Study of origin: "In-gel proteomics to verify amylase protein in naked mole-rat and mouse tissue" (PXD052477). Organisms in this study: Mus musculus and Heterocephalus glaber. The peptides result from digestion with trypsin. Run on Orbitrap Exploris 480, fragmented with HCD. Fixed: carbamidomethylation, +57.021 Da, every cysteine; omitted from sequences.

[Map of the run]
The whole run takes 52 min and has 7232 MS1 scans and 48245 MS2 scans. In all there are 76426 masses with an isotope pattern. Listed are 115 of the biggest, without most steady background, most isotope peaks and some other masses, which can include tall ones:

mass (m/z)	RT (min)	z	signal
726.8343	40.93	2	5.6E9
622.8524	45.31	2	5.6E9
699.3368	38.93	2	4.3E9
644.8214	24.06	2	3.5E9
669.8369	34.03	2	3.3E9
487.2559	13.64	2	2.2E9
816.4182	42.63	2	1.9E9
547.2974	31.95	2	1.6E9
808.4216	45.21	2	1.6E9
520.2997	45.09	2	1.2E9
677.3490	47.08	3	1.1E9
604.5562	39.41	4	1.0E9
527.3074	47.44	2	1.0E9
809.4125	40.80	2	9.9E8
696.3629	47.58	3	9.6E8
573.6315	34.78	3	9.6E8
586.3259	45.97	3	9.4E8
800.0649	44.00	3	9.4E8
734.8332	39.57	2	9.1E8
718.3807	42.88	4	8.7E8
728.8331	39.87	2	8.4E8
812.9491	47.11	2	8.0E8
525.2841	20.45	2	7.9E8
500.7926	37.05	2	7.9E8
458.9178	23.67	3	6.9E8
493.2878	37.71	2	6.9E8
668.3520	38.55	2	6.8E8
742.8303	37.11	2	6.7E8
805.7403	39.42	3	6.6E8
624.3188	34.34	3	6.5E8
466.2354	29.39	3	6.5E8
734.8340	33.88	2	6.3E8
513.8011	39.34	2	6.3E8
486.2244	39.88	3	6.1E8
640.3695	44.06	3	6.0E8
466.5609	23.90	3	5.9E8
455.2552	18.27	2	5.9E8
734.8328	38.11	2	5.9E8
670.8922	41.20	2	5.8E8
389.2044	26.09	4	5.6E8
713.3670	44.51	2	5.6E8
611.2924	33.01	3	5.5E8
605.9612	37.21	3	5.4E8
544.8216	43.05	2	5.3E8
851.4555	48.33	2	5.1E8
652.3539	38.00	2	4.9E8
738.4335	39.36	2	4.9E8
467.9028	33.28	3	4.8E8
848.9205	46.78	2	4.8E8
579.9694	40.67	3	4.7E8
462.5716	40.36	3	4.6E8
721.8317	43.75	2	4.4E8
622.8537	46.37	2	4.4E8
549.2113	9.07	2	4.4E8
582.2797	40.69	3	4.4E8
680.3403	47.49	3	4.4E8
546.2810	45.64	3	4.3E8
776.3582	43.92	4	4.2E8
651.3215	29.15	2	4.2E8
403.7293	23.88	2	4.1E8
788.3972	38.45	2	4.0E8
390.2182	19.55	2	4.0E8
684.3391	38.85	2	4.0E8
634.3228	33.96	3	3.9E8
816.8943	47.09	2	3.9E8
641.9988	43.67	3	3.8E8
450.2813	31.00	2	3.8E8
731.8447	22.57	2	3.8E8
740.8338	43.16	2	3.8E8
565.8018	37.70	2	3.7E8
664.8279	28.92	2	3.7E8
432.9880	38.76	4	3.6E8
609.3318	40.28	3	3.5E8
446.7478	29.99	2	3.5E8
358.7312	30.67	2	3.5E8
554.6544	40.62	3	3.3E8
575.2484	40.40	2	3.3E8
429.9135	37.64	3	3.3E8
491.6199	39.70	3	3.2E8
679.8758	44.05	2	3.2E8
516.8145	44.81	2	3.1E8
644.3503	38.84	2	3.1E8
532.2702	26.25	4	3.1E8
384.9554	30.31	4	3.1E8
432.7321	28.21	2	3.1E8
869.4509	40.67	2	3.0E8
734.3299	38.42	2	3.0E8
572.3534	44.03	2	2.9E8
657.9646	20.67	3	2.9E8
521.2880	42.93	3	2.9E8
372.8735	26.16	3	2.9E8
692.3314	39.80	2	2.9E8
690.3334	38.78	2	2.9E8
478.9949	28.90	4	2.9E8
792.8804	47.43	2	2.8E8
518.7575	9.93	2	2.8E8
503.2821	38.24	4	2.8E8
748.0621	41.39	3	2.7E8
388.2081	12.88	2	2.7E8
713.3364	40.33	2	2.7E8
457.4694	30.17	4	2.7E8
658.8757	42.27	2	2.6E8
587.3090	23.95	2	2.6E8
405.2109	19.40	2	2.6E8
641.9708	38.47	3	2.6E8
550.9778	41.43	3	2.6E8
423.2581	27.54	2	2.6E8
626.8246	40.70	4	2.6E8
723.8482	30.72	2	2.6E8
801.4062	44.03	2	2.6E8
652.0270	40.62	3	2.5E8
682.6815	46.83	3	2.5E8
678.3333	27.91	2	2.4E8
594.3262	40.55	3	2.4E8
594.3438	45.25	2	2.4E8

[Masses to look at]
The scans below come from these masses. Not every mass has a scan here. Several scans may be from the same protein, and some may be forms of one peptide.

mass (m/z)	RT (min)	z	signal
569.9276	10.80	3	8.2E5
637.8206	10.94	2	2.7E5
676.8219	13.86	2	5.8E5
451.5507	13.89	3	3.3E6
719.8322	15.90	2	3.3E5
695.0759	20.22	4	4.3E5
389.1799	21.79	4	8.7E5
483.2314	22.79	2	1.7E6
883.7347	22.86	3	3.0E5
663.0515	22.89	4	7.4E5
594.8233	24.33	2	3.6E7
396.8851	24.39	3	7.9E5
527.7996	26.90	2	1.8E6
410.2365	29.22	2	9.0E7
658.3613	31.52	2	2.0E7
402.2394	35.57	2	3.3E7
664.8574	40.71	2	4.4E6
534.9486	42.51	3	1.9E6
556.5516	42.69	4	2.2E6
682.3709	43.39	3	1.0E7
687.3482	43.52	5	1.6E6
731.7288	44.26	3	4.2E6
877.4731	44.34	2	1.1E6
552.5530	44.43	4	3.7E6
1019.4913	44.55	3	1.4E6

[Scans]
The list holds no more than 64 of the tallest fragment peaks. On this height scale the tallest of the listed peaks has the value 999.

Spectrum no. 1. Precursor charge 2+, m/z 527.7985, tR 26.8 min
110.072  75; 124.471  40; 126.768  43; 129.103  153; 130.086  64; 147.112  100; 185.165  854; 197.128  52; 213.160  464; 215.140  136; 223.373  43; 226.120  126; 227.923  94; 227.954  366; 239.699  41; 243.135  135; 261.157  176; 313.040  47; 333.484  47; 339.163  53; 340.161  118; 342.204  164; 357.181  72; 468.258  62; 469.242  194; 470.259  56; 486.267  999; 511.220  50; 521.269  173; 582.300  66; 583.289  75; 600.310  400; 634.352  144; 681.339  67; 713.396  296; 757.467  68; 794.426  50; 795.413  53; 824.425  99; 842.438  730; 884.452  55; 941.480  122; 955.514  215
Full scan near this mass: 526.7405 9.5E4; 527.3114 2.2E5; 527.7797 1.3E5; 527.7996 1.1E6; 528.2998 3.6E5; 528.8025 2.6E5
Best hit: VLEINPQNK
Est. probability: 0.99
Fragment matches: 129.103 is y1-H2O; 130.086 is y1-NH3; 147.112 is y1; 185.165 is a2; 213.160 is b2; 215.140 is LE-CO internal; 226.120 is PQ internal; 243.135 is LE internal; 261.157 is y2; 340.161 is NPQ internal; 342.204 is b3; 468.258 is y4-H2O; 469.242 is y4-NH3; 470.259 is LEIN internal; 486.267 is y4; 583.289 is y5-NH3; 600.310 is y5; 713.396 is y6; 824.425 is y7-H2O; 842.438 is y7; 955.514 is y8

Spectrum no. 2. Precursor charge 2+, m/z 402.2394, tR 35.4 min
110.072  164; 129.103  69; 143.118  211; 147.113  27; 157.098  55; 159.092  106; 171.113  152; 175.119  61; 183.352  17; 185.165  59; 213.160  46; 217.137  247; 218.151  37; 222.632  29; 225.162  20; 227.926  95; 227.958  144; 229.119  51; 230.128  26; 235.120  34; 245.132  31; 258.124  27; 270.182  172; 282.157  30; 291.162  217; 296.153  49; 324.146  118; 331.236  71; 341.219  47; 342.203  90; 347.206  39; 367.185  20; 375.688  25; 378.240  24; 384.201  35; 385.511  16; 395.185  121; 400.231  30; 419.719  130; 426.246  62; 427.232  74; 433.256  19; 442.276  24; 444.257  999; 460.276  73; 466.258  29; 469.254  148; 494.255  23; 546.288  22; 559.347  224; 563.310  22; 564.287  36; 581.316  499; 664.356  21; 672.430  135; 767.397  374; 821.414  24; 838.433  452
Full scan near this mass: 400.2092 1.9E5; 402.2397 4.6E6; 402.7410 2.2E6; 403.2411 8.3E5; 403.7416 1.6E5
Best hit: MLVELAK
Est. probability: 0.90
Fragment matches: 129.103 is y1-H2O; 147.113 is y1; 217.137 is a2; 218.151 is y2; 245.132 is b2; 331.236 is y3; 460.276 is y4; 559.347 is y5; 672.430 is y6
Another precursor seems to contribute: VGIVAWHPTAR/3 at m/z 402.90, with 157.098 is b2; 175.119 is y1; 270.182 is b3; 347.206 is y3; 444.257 is y4; 581.316 is y5; 767.397 is y6; 838.433 is y7

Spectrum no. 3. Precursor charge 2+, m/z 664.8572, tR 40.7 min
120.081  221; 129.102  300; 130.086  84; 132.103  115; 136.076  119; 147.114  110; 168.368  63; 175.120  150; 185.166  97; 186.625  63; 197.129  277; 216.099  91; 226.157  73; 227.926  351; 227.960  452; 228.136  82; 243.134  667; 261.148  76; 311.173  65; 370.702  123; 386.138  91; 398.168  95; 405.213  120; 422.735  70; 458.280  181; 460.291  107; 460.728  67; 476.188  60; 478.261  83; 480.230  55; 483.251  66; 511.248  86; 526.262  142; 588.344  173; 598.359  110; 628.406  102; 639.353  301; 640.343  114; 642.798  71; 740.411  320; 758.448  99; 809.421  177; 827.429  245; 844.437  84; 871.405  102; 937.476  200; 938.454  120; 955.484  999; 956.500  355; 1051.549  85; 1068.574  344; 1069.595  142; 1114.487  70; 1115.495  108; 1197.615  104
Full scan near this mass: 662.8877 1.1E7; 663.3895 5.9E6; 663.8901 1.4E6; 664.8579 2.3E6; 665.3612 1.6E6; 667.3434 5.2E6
Best hit: KPANDITSQLEI
Est. probability: 0.99
Fragment matches: 132.103 is y1; 216.099 is SQ internal; 226.157 is b2; 243.134 is y2-H2O; 261.148 is y2; 311.173 is b6-H2O^2; 370.702 is b7^2; 398.168 is PAND internal; 405.213 is b8-H2O^2; 526.262 is b5; 639.353 is b6; 809.421 is b8-H2O; 827.429 is b8; 937.476 is b9-H2O; 938.454 is b9-NH3; 955.484 is b9; 1051.549 is b10-NH3; 1068.574 is b10; 1197.615 is b11

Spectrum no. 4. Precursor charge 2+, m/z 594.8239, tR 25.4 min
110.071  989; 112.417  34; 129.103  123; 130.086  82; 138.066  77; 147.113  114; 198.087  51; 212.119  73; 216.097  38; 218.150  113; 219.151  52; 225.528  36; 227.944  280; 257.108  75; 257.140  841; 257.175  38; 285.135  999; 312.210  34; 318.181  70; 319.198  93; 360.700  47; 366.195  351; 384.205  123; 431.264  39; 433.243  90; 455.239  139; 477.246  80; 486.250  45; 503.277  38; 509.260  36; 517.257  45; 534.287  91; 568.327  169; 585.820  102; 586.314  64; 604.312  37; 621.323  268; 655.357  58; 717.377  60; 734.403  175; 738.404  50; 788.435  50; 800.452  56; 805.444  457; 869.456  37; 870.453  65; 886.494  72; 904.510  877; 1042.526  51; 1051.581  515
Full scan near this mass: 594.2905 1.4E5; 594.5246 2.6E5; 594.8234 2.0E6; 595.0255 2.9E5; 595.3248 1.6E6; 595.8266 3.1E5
Best hit: HFVALSTNTAK
Est. probability: 0.99
Fragment matches: 110.071 is imm H; 129.103 is y1-H2O; 130.086 is y1-NH3; 147.113 is y1; 198.087 is TN-H2O internal; 216.097 is TN internal; 218.150 is y2; 257.140 is a2; 285.135 is b2; 318.181 is FVA internal; 319.198 is y3; 366.195 is b3-H2O; 384.205 is b3; 431.264 is FVAL internal; 433.243 is y4; 455.239 is b4; 477.246 is b9-H2O^2; 486.250 is b9^2; 517.257 is y5-NH3; 534.287 is y5; 568.327 is b5; 585.820 is precursor-H2O^2; 586.314 is precursor-NH3^2; 621.323 is y6; 655.357 is b6; 717.377 is y7-NH3; 734.403 is y7; 738.404 is b7-H2O; 805.444 is y8; 870.453 is b8; 886.494 is y9-H2O; 904.510 is y9; 1042.526 is b10; 1051.581 is y10

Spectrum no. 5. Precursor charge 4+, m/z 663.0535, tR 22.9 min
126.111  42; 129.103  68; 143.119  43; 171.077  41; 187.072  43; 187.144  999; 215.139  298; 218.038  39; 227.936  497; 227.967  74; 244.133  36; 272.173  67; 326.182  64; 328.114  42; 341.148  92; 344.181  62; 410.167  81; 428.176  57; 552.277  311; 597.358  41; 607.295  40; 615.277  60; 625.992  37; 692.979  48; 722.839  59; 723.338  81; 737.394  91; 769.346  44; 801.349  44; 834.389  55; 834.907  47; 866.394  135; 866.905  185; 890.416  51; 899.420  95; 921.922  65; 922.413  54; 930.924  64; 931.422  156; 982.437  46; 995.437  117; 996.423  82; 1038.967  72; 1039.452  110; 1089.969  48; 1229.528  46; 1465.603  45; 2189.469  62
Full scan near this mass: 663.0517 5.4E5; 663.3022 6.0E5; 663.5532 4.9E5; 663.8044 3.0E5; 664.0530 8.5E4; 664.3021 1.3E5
Best hit: TLEGATSEEGTESKTM(ox)EDGKPEGHL
Est. probability: 0.90
Fragment matches: 187.072 is EG internal; 187.144 is a2; 215.139 is b2; 326.182 is y3; 344.181 is b3; 552.277 is y5; 615.277 is y11^2; 692.979 is y19^3; 722.839 is y13^2; 723.338 is y13^2 M+1; 737.394 is y7; 769.346 is y22^3; 866.394 is y16^2; 921.922 is y17-H2O^2; 922.413 is y17-NH3^2; 930.924 is y17^2; 995.437 is y18^2; 1038.967 is y19^2

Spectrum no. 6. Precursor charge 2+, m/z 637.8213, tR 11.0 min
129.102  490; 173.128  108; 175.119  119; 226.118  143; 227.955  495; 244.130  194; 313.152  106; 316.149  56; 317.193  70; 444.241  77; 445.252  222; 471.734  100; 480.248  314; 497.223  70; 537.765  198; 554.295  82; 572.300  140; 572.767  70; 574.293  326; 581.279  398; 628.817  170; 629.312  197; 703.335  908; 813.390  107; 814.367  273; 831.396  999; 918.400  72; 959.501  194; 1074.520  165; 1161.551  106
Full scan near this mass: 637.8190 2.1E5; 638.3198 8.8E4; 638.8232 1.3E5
Best hit: no confident match

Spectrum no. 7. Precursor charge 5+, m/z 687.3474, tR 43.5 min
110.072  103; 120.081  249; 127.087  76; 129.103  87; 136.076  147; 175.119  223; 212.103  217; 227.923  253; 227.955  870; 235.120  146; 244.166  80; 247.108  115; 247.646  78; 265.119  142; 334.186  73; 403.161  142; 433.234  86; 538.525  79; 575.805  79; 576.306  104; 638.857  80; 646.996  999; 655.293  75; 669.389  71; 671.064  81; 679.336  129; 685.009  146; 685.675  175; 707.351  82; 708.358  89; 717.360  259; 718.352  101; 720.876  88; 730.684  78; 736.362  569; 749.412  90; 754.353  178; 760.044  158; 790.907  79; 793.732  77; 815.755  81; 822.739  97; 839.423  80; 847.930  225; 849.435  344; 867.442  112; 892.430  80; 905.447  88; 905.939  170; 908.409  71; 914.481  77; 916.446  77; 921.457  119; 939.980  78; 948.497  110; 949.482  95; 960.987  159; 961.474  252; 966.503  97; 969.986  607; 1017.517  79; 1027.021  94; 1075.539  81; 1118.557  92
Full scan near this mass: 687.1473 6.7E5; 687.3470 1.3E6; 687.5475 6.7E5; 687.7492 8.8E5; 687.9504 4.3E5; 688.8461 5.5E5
Best hit: EYQPHVIVSTAGPNPFNTLTDRELEEYRR via the M+1 peak
Est. probability: 0.99
Fragment matches: 110.072 is imm H; 120.081 is imm F; 136.076 is imm Y; 175.119 is y1; 212.103 is PN internal; 235.120 is PH internal; 247.646 is y3^2; 265.119 is a2; 334.186 is PHV internal; 403.161 is b3-H2O; 433.234 is y6^2; 575.805 is y8^2; 576.306 is y8^2 M+1; 646.996 is y15^3; 655.293 is b5; 685.009 is y16^3; 717.360 is y17^3; 736.362 is y18^3; 754.353 is b6; 760.044 is y19^3; 790.907 is y12^2; 793.732 is y20^3; 822.739 is y21^3; 839.423 is y13-NH3^2; 847.930 is y13^2; 849.435 is b7-H2O; 867.442 is b7; 921.457 is y14^2; 948.497 is b8-H2O; 949.482 is b8-NH3; 960.987 is y15-H2O^2; 961.474 is y15-NH3^2; 966.503 is b8; 969.986 is y15^2; 1027.021 is y16^2; 1075.539 is y17^2

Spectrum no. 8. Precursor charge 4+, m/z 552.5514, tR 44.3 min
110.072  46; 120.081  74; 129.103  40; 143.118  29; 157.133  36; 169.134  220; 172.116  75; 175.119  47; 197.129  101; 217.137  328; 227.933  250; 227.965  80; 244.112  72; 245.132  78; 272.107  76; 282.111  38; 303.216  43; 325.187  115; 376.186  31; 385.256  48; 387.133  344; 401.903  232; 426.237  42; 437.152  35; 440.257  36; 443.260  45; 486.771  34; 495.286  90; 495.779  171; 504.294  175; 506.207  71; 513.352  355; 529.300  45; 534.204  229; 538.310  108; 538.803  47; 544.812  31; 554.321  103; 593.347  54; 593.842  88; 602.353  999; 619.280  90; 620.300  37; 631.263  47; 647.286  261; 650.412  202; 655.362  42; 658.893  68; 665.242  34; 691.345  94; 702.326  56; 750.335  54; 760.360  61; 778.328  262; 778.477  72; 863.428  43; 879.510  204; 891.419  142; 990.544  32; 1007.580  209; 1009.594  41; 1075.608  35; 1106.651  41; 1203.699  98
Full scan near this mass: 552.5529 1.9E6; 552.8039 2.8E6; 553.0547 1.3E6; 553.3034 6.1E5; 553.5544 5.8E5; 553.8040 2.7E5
Best hit: no reliable match

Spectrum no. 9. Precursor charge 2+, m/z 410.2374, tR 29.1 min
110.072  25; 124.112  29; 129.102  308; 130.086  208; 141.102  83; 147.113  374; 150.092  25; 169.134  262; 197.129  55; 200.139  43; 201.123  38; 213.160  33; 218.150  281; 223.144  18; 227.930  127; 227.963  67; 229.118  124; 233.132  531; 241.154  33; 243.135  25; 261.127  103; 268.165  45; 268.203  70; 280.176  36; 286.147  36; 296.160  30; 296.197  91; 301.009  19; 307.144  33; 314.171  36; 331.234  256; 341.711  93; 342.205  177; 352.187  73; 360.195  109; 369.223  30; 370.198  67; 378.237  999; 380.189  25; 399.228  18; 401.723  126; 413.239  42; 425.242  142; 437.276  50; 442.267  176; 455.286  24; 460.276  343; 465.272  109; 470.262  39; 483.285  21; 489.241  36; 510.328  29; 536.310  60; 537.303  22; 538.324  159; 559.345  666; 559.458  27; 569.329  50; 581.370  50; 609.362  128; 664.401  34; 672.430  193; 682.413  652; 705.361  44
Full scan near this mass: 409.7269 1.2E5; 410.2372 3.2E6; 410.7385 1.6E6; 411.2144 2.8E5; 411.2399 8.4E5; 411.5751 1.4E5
Against scan 2, this peptide measures about 16.00 Da heavier. Recurring here: scan 2's y1, y2, y3, y4, y5 and y6. Shifted by that mass: that scan's b2 to 261.127.
Best hit: M(ox)LVELAK
Est. probability: 0.99
Fragment matches: 129.102 is y1-H2O; 130.086 is y1-NH3; 147.113 is y1; 197.129 is b2-CH4SO; 200.139 is y2-H2O; 201.123 is y2-NH3; 213.160 is LV internal; 218.150 is y2; 229.118 is VE internal; 233.132 is a2; 243.135 is EL internal; 261.127 is b2; 280.176 is y5^2; 296.160 is ELA-H2O internal; 296.197 is b3-CH4SO; 314.171 is ELA internal; 331.234 is y3; 342.205 is LVE internal; 360.195 is b3; 378.237 is precursor-CH4SO^2; 401.723 is precursor-NH3^2; 413.239 is VELA internal; 425.242 is b4-CH4SO; 442.267 is y4-H2O; 455.286 is LVEL internal; 460.276 is y4; 489.241 is b4; 538.324 is b5-CH4SO; 559.345 is y5; 609.362 is b6-CH4SO; 672.430 is y6

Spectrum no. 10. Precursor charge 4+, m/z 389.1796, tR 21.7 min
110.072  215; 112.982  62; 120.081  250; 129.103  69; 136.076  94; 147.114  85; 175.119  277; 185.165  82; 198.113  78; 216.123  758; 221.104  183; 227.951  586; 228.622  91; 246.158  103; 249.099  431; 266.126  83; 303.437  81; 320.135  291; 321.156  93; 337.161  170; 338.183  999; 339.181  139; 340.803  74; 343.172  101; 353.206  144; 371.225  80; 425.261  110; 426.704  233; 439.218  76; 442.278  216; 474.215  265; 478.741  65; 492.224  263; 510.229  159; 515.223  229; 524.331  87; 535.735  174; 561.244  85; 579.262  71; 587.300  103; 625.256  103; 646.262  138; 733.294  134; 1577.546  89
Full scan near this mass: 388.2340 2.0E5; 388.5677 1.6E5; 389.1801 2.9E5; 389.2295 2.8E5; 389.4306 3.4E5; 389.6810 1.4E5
Best hit: unidentified

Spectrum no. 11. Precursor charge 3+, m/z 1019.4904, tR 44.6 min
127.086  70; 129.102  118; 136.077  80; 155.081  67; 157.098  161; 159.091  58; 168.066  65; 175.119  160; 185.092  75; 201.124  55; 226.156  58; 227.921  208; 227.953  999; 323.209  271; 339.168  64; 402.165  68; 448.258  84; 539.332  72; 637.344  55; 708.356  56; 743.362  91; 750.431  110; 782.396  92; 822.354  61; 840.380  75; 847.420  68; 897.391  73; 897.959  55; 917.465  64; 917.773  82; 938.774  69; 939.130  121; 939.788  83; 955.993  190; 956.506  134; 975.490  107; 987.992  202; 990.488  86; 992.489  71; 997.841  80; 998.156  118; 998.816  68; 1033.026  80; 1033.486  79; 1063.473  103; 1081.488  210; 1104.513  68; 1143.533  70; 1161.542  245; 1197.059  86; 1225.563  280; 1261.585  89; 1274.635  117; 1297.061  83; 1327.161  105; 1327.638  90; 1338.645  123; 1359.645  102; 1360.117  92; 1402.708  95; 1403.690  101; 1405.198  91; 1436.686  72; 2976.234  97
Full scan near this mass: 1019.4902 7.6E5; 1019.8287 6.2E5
Best hit: SPGPPVEEGSGSPPKWQIGEQEFEALM(ox)R via the M+1 peak
Est. probability: 0.55
Next best: SPGPPVEEGSGSPPKWQ(deam)IGEQEFEALM(ox)R (prob. 0.35)
The 1 Da shift has two readings: isotope or deamidation.
Fragment matches (best match): 157.098 is a2; 159.091 is imm W; 175.119 is y1; 185.092 is b2; 323.209 is PPK internal; 339.168 is b4; 448.258 is PGPPV internal; 750.431 is PPKWQI internal; 782.396 is y6; 955.993 is y16-CH4SO^2; 975.490 is y8-CH4SO; 987.992 is y16^2; 1063.473 is b12-H2O; 1081.488 is b12; 1225.563 is y10; 1338.645 is y11; 1402.708 is y12-CH4SO; 1403.690 is b15

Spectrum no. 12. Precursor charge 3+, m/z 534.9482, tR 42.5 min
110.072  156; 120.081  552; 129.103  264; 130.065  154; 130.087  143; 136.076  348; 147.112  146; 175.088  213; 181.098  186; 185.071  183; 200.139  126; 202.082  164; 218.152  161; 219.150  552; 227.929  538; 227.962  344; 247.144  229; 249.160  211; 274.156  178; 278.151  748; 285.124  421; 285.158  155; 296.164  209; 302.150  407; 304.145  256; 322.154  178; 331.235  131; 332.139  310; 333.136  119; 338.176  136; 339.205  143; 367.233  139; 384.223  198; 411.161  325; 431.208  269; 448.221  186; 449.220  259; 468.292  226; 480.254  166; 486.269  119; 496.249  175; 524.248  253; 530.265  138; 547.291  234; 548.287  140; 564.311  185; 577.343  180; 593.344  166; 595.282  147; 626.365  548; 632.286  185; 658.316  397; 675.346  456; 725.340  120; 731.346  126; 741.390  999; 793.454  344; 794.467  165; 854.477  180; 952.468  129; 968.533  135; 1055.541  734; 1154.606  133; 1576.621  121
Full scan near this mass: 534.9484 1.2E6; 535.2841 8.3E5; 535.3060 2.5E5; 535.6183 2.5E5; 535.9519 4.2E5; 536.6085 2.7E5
Best hit: VW(ox)FVSNIDGTHIAK
Est. probability: 0.75
Next best: none of these (prob. 0.25)
Fragment matches: 110.072 is imm H; 120.081 is imm F; 129.103 is y1-H2O; 130.087 is y1-NH3; 147.112 is y1; 200.139 is y2-H2O; 218.152 is y2; 274.156 is a2; 302.150 is b2; 331.235 is y3; 411.161 is DGTH internal; 431.208 is b3-H2O; 448.221 is FVSN internal; 449.220 is b3; 468.292 is y4; 548.287 is b4; 626.365 is y6; 731.346 is b6-H2O; 741.390 is y7; 854.477 is y8; 968.533 is y9; 1055.541 is y10; 1154.606 is y11

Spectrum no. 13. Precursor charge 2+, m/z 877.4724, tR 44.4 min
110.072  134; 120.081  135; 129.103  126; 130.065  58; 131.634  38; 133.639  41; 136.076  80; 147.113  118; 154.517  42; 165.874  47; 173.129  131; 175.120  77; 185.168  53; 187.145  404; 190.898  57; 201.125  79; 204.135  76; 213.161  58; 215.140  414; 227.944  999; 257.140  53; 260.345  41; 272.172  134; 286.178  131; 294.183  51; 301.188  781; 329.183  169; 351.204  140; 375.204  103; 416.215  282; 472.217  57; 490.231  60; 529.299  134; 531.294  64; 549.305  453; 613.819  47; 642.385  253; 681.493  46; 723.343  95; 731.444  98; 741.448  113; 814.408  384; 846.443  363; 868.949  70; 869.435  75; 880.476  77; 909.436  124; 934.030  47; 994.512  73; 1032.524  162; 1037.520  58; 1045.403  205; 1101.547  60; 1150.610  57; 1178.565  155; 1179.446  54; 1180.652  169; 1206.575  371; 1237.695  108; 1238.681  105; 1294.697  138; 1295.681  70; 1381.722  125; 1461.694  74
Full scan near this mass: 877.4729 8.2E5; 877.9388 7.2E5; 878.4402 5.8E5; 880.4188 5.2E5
Best hit: TLASSGGPDNLVLLDPGK
Est. probability: 0.99
Fragment matches: 129.103 is y1-H2O; 147.113 is y1; 187.145 is a2; 204.135 is y2; 215.140 is b2; 286.178 is b3; 301.188 is y3; 416.215 is y4; 529.299 is y5; 642.385 is y6; 741.448 is y7; 868.949 is precursor-NH3^2; 1180.652 is y11; 1237.695 is y12; 1294.697 is y13; 1381.722 is y14

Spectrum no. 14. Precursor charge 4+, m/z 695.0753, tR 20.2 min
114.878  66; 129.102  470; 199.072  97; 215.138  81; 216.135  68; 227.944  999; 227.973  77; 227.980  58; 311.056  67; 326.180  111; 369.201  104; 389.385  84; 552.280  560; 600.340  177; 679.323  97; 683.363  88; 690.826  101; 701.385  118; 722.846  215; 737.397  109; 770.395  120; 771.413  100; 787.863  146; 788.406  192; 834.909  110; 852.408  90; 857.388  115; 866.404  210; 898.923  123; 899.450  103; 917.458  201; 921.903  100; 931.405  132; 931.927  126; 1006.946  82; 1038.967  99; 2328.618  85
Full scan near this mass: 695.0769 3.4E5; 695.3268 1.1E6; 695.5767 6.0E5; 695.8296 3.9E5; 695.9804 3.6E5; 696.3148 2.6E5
Relative to scan 5, this peptide measures about 128.09 Da heavier. Recurring here: that scan's y3, y5, y7, y13^2, y16^2 and y19^2. Moved by the same mass, divided by the ion's charge: that scan's y11^2 to 679.323 (y12^2 here).
Best hit: KTLEGATSEEGTESKTM(ox)EDGKPEGHL
Est. probability: 0.90
Fragment matches: 215.138 is TL internal; 216.135 is SK internal; 326.180 is y3; 369.201 is y7^2; 552.280 is y5; 600.340 is b6; 679.323 is y12^2; 683.363 is b7-H2O; 690.826 is precursor-NH3^4; 701.385 is b7; 722.846 is y13^2; 737.397 is y7; 770.395 is b8-H2O; 788.406 is b8; 852.408 is y8; 857.388 is y16-H2O^2; 866.404 is y16^2; 898.923 is b17^2; 899.450 is b9-H2O; 917.458 is b9; 921.903 is y17-H2O^2; 1038.967 is y19^2

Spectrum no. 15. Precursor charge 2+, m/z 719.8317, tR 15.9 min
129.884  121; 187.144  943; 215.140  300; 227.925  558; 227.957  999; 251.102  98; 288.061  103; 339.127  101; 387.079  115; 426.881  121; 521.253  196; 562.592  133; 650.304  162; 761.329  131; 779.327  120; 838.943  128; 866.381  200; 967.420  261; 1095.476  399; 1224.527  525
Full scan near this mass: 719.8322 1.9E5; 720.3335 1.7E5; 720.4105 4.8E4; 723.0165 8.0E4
Best hit: TLEGATSEEGTESK
Est. probability: 0.99
Fragment matches: 187.144 is a2; 215.140 is b2; 521.253 is y5; 650.304 is y6; 761.329 is y7-H2O; 779.327 is y7; 866.381 is y8; 967.420 is y9; 1095.476 is y11; 1224.527 is y12

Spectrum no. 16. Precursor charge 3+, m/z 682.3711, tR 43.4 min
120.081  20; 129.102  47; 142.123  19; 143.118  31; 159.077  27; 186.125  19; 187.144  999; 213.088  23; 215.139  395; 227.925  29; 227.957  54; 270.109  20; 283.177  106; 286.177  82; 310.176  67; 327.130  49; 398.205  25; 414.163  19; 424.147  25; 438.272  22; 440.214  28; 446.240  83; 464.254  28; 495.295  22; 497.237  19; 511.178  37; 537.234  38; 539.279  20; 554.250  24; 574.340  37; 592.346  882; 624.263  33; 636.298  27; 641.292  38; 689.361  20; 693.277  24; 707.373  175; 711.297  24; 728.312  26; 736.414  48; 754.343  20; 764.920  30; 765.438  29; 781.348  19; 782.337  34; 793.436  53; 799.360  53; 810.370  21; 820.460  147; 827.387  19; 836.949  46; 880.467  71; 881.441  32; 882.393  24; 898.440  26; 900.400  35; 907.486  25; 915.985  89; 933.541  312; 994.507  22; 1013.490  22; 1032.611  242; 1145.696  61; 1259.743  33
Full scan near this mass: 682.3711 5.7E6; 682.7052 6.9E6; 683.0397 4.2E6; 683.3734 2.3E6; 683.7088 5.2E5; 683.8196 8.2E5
Against scan 13, this peptide measures about 291.16 Da heavier. Shared peaks include that scan's b2 and b3. Moved by the same mass: that scan's y1 to 438.272 (y3 here), y2 to 495.295 (y4 here), y3 to 592.346 (y5 here), y4 to 707.373 (y6 here), y5 to 820.460 (y7 here).
Best hit: TLASSGGPDNLVLLDPGKYK
Est. probability: 0.99
Fragment matches: 129.102 is y1-H2O; 159.077 is AS internal; 186.125 is GK internal; 187.144 is a2; 213.088 is PD internal; 215.139 is b2; 270.109 is GPD internal; 283.177 is PGK internal; 286.177 is b3; 310.176 is y2; 327.130 is PDN internal; 398.205 is DPGK internal; 438.272 is y3; 440.214 is PDNL internal; 446.240 is PGKY internal; 495.295 is y4; 539.279 is PDNLV internal; 592.346 is y5; 689.361 is y6-H2O; 707.373 is y6; 736.414 is y13^2; 764.920 is y14^2; 793.436 is y15^2; 820.460 is y7; 836.949 is y16^2; 880.467 is y17^2; 882.393 is b10-H2O; 900.400 is b10; 915.985 is y18^2; 933.541 is y8; 1013.490 is b11; 1032.611 is y9; 1145.696 is y10; 1259.743 is y11

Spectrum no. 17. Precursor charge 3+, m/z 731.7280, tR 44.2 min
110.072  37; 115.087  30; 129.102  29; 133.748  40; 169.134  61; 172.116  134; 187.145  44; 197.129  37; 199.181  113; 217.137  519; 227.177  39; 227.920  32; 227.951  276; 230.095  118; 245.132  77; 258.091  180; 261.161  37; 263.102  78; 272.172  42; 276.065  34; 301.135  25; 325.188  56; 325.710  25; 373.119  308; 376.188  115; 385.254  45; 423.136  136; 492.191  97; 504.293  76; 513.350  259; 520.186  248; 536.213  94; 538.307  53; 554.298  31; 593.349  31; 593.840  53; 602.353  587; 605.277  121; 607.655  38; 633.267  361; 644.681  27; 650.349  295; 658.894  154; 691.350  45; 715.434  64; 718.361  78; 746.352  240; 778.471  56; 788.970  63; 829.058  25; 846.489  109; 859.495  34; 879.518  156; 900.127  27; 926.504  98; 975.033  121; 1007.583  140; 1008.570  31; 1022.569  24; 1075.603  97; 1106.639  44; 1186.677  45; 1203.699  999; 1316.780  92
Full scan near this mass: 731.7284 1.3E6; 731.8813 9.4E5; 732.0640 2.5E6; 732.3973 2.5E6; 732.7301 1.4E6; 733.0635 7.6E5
Best hit: MIPCDFLIPVQTQHPIRK
Est. probability: 0.99
Fragment matches: 110.072 is imm H; 129.102 is y1-H2O; 169.134 is PV-CO internal; 197.129 is PV internal; 199.181 is LI-CO internal; 217.137 is a2; 227.177 is LI internal; 230.095 is PC-CO internal; 245.132 is b2; 258.091 is PC internal; 261.161 is FL internal; 263.102 is DF internal; 276.065 is CD internal; 325.188 is PVQ internal; 325.710 is y5^2; 373.119 is PCD internal; 376.188 is DFL internal; 423.136 is CDF internal; 504.293 is y8^2; 513.350 is y4; 520.186 is PCDF internal; 554.298 is PVQTQ internal; 593.349 is y10-H2O^2; 593.840 is y10-NH3^2; 602.353 is y10^2; 658.894 is y11^2; 691.350 is PVQTQH internal; 715.434 is y12^2; 746.352 is PCDFLI internal; 778.471 is y6; 788.970 is y13^2; 846.489 is y14^2; 879.518 is y7; 926.504 is y15^2; 975.033 is y16^2; 1007.583 is y8; 1022.569 is y17-H2O^2; 1106.639 is y9; 1186.677 is y10-NH3; 1203.699 is y10; 1316.780 is y11

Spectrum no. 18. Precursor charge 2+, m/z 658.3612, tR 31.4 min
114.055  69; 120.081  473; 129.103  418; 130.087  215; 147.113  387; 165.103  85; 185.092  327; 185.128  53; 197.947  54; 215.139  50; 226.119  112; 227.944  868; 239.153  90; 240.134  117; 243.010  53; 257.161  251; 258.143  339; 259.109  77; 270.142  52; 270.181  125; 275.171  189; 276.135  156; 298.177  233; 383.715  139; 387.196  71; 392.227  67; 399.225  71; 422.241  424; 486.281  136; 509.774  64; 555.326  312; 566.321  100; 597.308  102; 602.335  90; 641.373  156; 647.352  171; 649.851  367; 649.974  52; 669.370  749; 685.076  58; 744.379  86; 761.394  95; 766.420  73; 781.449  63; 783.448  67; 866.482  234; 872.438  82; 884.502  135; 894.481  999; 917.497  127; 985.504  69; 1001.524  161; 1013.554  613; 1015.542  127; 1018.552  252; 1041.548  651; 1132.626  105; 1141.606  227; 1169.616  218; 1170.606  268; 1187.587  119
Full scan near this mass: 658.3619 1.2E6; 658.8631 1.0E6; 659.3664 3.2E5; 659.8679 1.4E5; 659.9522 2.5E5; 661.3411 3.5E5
Best hit: (ac)-AALTRNPQFQK
Est. probability: 0.99
Fragment matches: 114.055 is b1; 120.081 is imm F; 129.103 is y1-H2O; 130.087 is y1-NH3; 147.113 is y1; 185.092 is b2; 185.128 is AL internal; 215.139 is LT internal; 226.119 is PQ internal; 257.161 is y2-H2O; 258.143 is y2-NH3; 270.181 is a3; 275.171 is y2; 276.135 is QF internal; 298.177 is b3; 383.715 is b7^2; 399.225 is b4; 422.241 is y3; 509.774 is y8^2; 555.326 is b5; 566.321 is y9^2; 641.373 is a6; 647.352 is y5; 649.851 is precursor-NH3^2; 669.370 is b6; 761.394 is y6; 766.420 is b7; 866.482 is a8; 894.481 is b8; 917.497 is y7; 1001.524 is y8-NH3; 1013.554 is a9; 1018.552 is y8; 1041.548 is b9; 1169.616 is b10

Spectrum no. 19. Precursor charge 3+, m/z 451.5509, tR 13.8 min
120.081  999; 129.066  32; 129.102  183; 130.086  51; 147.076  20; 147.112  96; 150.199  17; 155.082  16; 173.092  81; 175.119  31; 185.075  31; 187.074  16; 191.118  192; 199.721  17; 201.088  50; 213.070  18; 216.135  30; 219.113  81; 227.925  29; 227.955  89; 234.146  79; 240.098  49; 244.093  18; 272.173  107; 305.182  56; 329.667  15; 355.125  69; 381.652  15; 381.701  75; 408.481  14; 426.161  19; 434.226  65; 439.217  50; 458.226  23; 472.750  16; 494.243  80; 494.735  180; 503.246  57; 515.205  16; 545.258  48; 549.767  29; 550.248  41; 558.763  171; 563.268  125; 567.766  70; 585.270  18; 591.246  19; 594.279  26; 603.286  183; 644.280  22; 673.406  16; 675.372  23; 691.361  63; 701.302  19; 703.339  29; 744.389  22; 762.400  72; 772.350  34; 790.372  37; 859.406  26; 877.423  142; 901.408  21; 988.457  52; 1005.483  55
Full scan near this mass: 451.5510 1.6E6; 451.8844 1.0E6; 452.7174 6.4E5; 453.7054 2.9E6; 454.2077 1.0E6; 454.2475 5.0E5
Best hit: FAEQDAKEEASK
Est. probability: 0.99
Fragment matches: 120.081 is imm F; 129.102 is y1-H2O; 130.086 is y1-NH3; 147.112 is y1; 173.092 is AE-CO internal; 191.118 is a2; 201.088 is AE internal; 216.135 is y2-H2O; 219.113 is b2; 234.146 is y2; 244.093 is QD internal; 305.182 is y3; 381.701 is y7^2; 434.226 is y4; 439.217 is y8^2; 458.226 is AKEE internal; 494.243 is y9-H2O^2; 494.735 is y9-NH3^2; 503.246 is y9^2; 545.258 is y5-H2O; 558.763 is y10-H2O^2; 563.268 is y5; 567.766 is y10^2; 591.246 is b5; 594.279 is y11-H2O^2; 603.286 is y11^2; 691.361 is y6; 744.389 is y7-H2O; 762.400 is y7; 790.372 is b7; 859.406 is y8-H2O; 877.423 is y8; 901.408 is b8-H2O; 988.457 is y9-NH3; 1005.483 is y9

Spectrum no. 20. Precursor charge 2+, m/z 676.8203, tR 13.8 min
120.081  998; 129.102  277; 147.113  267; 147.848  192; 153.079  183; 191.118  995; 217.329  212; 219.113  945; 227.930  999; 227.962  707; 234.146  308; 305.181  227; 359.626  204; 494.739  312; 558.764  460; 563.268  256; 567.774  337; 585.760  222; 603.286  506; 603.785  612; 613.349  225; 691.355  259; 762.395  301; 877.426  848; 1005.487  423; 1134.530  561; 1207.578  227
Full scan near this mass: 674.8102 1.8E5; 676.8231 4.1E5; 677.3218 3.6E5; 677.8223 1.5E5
The same neutral mass as scan 19, in a different charge state and at about the same time. Shared peaks include scan 19's y3, y5, y6, y7, y8, y9, y10^2 and y11^2.
Best hit: FAEQDAKEEASK
Est. probability: 0.99
Fragment matches: 120.081 is imm F; 129.102 is y1-H2O; 147.113 is y1; 191.118 is a2; 219.113 is b2; 234.146 is y2; 305.181 is y3; 494.739 is y9-NH3^2; 558.764 is y10-H2O^2; 563.268 is y5; 567.774 is y10^2; 603.286 is y11^2; 603.785 is y11^2 M+1; 691.355 is y6; 762.395 is y7; 877.426 is y8; 1005.487 is y9; 1134.530 is y10

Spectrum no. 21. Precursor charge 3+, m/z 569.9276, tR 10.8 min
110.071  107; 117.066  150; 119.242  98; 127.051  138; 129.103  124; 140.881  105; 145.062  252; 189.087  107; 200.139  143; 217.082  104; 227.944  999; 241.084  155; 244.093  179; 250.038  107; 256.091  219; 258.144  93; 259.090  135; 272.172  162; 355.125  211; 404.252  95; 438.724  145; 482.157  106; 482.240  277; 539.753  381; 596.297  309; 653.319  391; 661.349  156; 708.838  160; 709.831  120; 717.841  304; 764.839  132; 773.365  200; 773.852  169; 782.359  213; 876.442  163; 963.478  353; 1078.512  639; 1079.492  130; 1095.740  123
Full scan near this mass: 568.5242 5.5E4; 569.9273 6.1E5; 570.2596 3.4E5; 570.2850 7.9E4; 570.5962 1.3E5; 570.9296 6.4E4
Best hit: GSEENLDSSQEQKEK
Est. probability: 0.99
Fragment matches: 117.066 is a2; 127.051 is b2-H2O; 129.103 is y1-H2O; 145.062 is b2; 189.087 is SE-CO internal; 217.082 is SE internal; 241.084 is EE-H2O internal; 244.093 is EN internal; 256.091 is b3-H2O; 258.144 is y2-H2O; 259.090 is EE internal; 404.252 is y3; 438.724 is y7^2; 482.240 is y8^2; 539.753 is y9^2; 596.297 is y10^2; 653.319 is y11^2; 661.349 is y5; 708.838 is y12-H2O^2; 717.841 is y12^2; 773.365 is y13-H2O^2; 773.852 is y13-NH3^2; 782.359 is y13^2; 876.442 is y7; 963.478 is y8; 1078.512 is y9

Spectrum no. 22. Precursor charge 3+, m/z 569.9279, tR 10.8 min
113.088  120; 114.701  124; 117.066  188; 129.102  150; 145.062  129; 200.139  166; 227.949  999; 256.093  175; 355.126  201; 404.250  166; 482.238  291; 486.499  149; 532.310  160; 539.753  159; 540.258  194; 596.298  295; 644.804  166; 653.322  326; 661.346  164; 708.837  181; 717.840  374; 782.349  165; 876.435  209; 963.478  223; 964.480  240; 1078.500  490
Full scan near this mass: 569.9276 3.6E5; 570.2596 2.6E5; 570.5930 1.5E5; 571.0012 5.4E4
The same precursor as scan 21 and at about the same time. The peaks in common include scan 21's y8, y8^2, y9, y9^2, y10^2, y11^2, y12^2 and y13^2.
Best hit: GSEENLDSSQEQKEK
Est. probability: 0.99
Fragment matches: 117.066 is a2; 129.102 is y1-H2O; 145.062 is b2; 256.093 is b3-H2O; 404.250 is y3; 482.238 is y8^2; 532.310 is y4; 539.753 is y9^2; 540.258 is y9^2 M+1; 596.298 is y10^2; 644.804 is y11-NH3^2; 653.322 is y11^2; 661.346 is y5; 708.837 is y12-H2O^2; 717.840 is y12^2; 782.349 is y13^2; 876.435 is y7; 963.478 is y8; 964.480 is y8 M+1; 1078.500 is y9

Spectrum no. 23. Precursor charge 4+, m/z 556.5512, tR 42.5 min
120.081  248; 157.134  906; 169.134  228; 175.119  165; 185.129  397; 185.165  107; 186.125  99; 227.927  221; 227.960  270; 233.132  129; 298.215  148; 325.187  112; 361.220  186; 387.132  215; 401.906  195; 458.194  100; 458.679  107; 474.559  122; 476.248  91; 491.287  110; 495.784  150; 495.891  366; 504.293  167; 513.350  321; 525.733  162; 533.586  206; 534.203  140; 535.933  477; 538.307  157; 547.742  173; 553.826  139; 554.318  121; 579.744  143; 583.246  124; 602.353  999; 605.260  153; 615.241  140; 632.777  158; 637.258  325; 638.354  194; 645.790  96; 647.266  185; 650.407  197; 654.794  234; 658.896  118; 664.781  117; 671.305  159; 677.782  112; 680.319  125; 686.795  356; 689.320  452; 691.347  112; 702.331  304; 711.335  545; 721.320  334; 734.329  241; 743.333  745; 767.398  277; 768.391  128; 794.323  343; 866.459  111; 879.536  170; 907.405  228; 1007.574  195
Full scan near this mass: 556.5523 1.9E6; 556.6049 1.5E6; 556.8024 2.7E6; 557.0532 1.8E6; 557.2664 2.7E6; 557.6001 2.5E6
Best hit: no peptide assigned

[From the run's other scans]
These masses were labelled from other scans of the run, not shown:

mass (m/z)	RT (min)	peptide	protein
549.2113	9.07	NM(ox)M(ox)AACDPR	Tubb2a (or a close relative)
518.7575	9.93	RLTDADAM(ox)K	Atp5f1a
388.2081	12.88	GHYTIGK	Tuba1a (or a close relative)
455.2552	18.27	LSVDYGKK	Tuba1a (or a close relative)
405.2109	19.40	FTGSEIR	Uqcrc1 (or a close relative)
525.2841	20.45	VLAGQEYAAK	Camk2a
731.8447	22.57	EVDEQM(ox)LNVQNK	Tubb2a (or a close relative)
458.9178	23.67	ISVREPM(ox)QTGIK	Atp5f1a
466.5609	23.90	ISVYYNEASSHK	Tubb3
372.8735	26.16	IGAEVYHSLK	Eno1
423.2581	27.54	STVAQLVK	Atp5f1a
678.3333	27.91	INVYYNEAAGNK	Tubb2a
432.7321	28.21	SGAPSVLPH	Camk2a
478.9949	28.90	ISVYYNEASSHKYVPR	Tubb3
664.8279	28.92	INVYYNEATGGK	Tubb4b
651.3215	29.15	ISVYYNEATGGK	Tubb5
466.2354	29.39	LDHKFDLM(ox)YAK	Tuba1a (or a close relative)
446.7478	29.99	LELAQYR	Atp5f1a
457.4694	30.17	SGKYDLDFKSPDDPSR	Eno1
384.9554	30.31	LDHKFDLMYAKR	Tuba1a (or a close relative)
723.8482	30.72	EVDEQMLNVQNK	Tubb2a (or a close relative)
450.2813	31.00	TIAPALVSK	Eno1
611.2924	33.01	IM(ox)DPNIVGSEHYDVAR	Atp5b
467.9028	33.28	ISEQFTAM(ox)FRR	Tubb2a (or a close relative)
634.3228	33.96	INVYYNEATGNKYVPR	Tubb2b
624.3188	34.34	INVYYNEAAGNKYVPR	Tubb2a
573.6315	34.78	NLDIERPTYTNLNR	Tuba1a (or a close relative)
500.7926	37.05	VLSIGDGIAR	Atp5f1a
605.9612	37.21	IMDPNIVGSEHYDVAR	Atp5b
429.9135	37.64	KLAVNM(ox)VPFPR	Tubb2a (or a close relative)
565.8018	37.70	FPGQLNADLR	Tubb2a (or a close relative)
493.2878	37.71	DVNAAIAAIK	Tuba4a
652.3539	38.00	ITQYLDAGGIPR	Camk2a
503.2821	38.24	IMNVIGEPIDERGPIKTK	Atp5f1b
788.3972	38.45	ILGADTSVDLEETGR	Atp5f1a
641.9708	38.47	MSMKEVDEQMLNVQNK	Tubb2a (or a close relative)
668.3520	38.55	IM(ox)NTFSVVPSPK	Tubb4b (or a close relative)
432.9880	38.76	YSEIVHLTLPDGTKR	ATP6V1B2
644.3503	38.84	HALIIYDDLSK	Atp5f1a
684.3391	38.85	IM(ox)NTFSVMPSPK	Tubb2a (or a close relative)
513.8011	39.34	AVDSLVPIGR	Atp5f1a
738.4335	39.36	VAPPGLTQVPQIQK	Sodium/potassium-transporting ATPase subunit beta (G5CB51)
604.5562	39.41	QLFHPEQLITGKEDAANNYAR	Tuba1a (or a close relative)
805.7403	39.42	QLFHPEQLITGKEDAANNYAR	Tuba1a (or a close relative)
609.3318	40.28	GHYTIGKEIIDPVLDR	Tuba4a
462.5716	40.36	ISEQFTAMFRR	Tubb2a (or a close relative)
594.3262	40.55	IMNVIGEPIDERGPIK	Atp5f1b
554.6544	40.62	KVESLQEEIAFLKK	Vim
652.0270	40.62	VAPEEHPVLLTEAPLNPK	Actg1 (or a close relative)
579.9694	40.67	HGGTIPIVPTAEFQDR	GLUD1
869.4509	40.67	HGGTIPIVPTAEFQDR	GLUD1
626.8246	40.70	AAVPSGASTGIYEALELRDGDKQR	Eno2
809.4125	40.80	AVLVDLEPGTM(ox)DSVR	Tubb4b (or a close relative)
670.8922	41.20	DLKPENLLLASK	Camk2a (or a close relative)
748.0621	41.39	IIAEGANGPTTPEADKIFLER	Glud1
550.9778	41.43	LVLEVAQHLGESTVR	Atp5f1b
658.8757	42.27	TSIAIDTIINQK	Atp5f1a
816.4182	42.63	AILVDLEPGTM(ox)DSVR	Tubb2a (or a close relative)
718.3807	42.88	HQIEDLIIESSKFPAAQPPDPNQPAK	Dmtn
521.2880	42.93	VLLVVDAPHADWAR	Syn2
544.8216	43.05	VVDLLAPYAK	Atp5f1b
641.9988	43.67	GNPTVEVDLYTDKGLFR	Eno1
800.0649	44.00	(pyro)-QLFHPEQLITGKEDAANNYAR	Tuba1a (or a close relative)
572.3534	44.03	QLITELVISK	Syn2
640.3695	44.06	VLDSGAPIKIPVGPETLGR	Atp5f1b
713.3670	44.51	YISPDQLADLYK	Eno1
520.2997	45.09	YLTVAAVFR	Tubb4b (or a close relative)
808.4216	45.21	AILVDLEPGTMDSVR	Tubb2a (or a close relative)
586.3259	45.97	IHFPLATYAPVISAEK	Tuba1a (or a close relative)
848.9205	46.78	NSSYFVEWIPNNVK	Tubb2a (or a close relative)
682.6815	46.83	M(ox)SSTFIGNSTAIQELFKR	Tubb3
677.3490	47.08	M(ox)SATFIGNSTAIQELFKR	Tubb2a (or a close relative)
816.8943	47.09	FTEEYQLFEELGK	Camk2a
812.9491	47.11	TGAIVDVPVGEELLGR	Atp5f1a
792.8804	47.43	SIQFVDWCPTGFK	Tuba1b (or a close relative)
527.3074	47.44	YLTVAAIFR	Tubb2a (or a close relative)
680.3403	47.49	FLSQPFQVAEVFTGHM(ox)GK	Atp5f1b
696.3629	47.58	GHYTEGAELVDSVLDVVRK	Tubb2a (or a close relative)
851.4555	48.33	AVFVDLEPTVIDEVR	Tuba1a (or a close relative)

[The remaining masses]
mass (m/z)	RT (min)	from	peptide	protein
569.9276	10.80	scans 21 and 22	GSEENLDSSQEQKEK	Add1
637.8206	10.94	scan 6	unassigned	-
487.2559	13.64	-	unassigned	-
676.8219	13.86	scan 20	FAEQDAKEEASK	peptidylprolyl isomerase (G5BEW8)
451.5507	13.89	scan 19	FAEQDAKEEASK	peptidylprolyl isomerase (G5BEW8)
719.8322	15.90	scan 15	TLEGATSEEGTESK	peptidylprolyl isomerase (G5BEW8)
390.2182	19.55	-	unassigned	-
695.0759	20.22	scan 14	KTLEGATSEEGTESKTM(ox)EDGKPEGHL	peptidylprolyl isomerase (G5BEW8)
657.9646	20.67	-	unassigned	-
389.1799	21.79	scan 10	unassigned	-
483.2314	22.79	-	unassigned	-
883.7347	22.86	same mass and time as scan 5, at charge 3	TLEGATSEEGTESKTM(ox)EDGKPEGHL	peptidylprolyl isomerase (G5BEW8)
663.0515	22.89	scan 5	TLEGATSEEGTESKTM(ox)EDGKPEGHL	peptidylprolyl isomerase (G5BEW8)
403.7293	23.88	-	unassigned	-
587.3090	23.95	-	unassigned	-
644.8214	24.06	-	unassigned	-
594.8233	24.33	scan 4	HFVALSTNTAK	Gpi
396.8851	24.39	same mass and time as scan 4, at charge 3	HFVALSTNTAK	Gpi
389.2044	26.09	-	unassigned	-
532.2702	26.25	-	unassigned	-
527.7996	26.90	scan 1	VLEINPQNK	peptidylprolyl isomerase (G5BEW8)
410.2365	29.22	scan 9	M(ox)LVELAK	Gpi
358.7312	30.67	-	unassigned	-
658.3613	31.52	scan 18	(ac)-AALTRNPQFQK	Gpi
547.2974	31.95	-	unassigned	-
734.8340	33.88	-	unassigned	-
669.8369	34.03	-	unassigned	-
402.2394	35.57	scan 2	MLVELAK	Gpi
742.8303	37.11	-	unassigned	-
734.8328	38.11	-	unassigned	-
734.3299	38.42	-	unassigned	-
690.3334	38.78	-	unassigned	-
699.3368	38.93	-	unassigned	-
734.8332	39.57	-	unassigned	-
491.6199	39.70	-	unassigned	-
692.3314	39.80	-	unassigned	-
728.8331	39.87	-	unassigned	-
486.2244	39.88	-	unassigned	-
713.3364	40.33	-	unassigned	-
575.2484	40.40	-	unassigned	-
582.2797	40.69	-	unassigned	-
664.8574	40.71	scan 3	KPANDITSQLEI	Serbp1
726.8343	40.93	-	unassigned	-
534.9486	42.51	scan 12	VW(ox)FVSNIDGTHIAK (uncertain)	Gpi, if the peptide is right
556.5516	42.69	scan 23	unassigned	-
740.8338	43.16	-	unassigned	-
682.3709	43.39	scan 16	TLASSGGPDNLVLLDPGKYK	Add1
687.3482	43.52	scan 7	EYQPHVIVSTAGPNPFNTLTDRELEEYRR via the M+1 peak	Add1
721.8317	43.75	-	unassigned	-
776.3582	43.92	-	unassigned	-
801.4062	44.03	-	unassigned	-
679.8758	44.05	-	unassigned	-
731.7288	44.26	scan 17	MIPCDFLIPVQTQHPIRK	Gpi
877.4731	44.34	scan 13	TLASSGGPDNLVLLDPGK	Add1
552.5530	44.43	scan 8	unassigned	-
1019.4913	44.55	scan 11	SPGPPVEEGSGSPPKWQIGEQEFEALM(ox)R via the M+1 peak (uncertain)	Add1
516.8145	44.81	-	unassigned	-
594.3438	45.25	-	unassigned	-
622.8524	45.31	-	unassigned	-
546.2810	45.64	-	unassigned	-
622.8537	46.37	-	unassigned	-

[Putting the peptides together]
- Scans 1, 5, 14, 15, 19 and 20: 5 peptides of peptidylprolyl isomerase (GW7_00642, G5BEW8, Heterocephalus glaber). These scans cover residues 379-387, 418-429 and 434-459 of its 459 residues.
- Scans 2, 4, 9, 17 and 18: 4 peptides of Glucose-6-phosphate isomerase (Gpi, P06745, Mus musculus). These scans cover residues 2-12, 67-73, 242-252 and 401-418 of its 558 residues. Scan 12 may belong here too.
- Scans 7, 11, 13, 16, 21 and 22: 5 peptides of Alpha-adducin (Add1, A0AAX6T3R2, Heterocephalus glaber). These scans cover residues 331-350, 355-382, 611-639 and 647-661 of its 792 residues.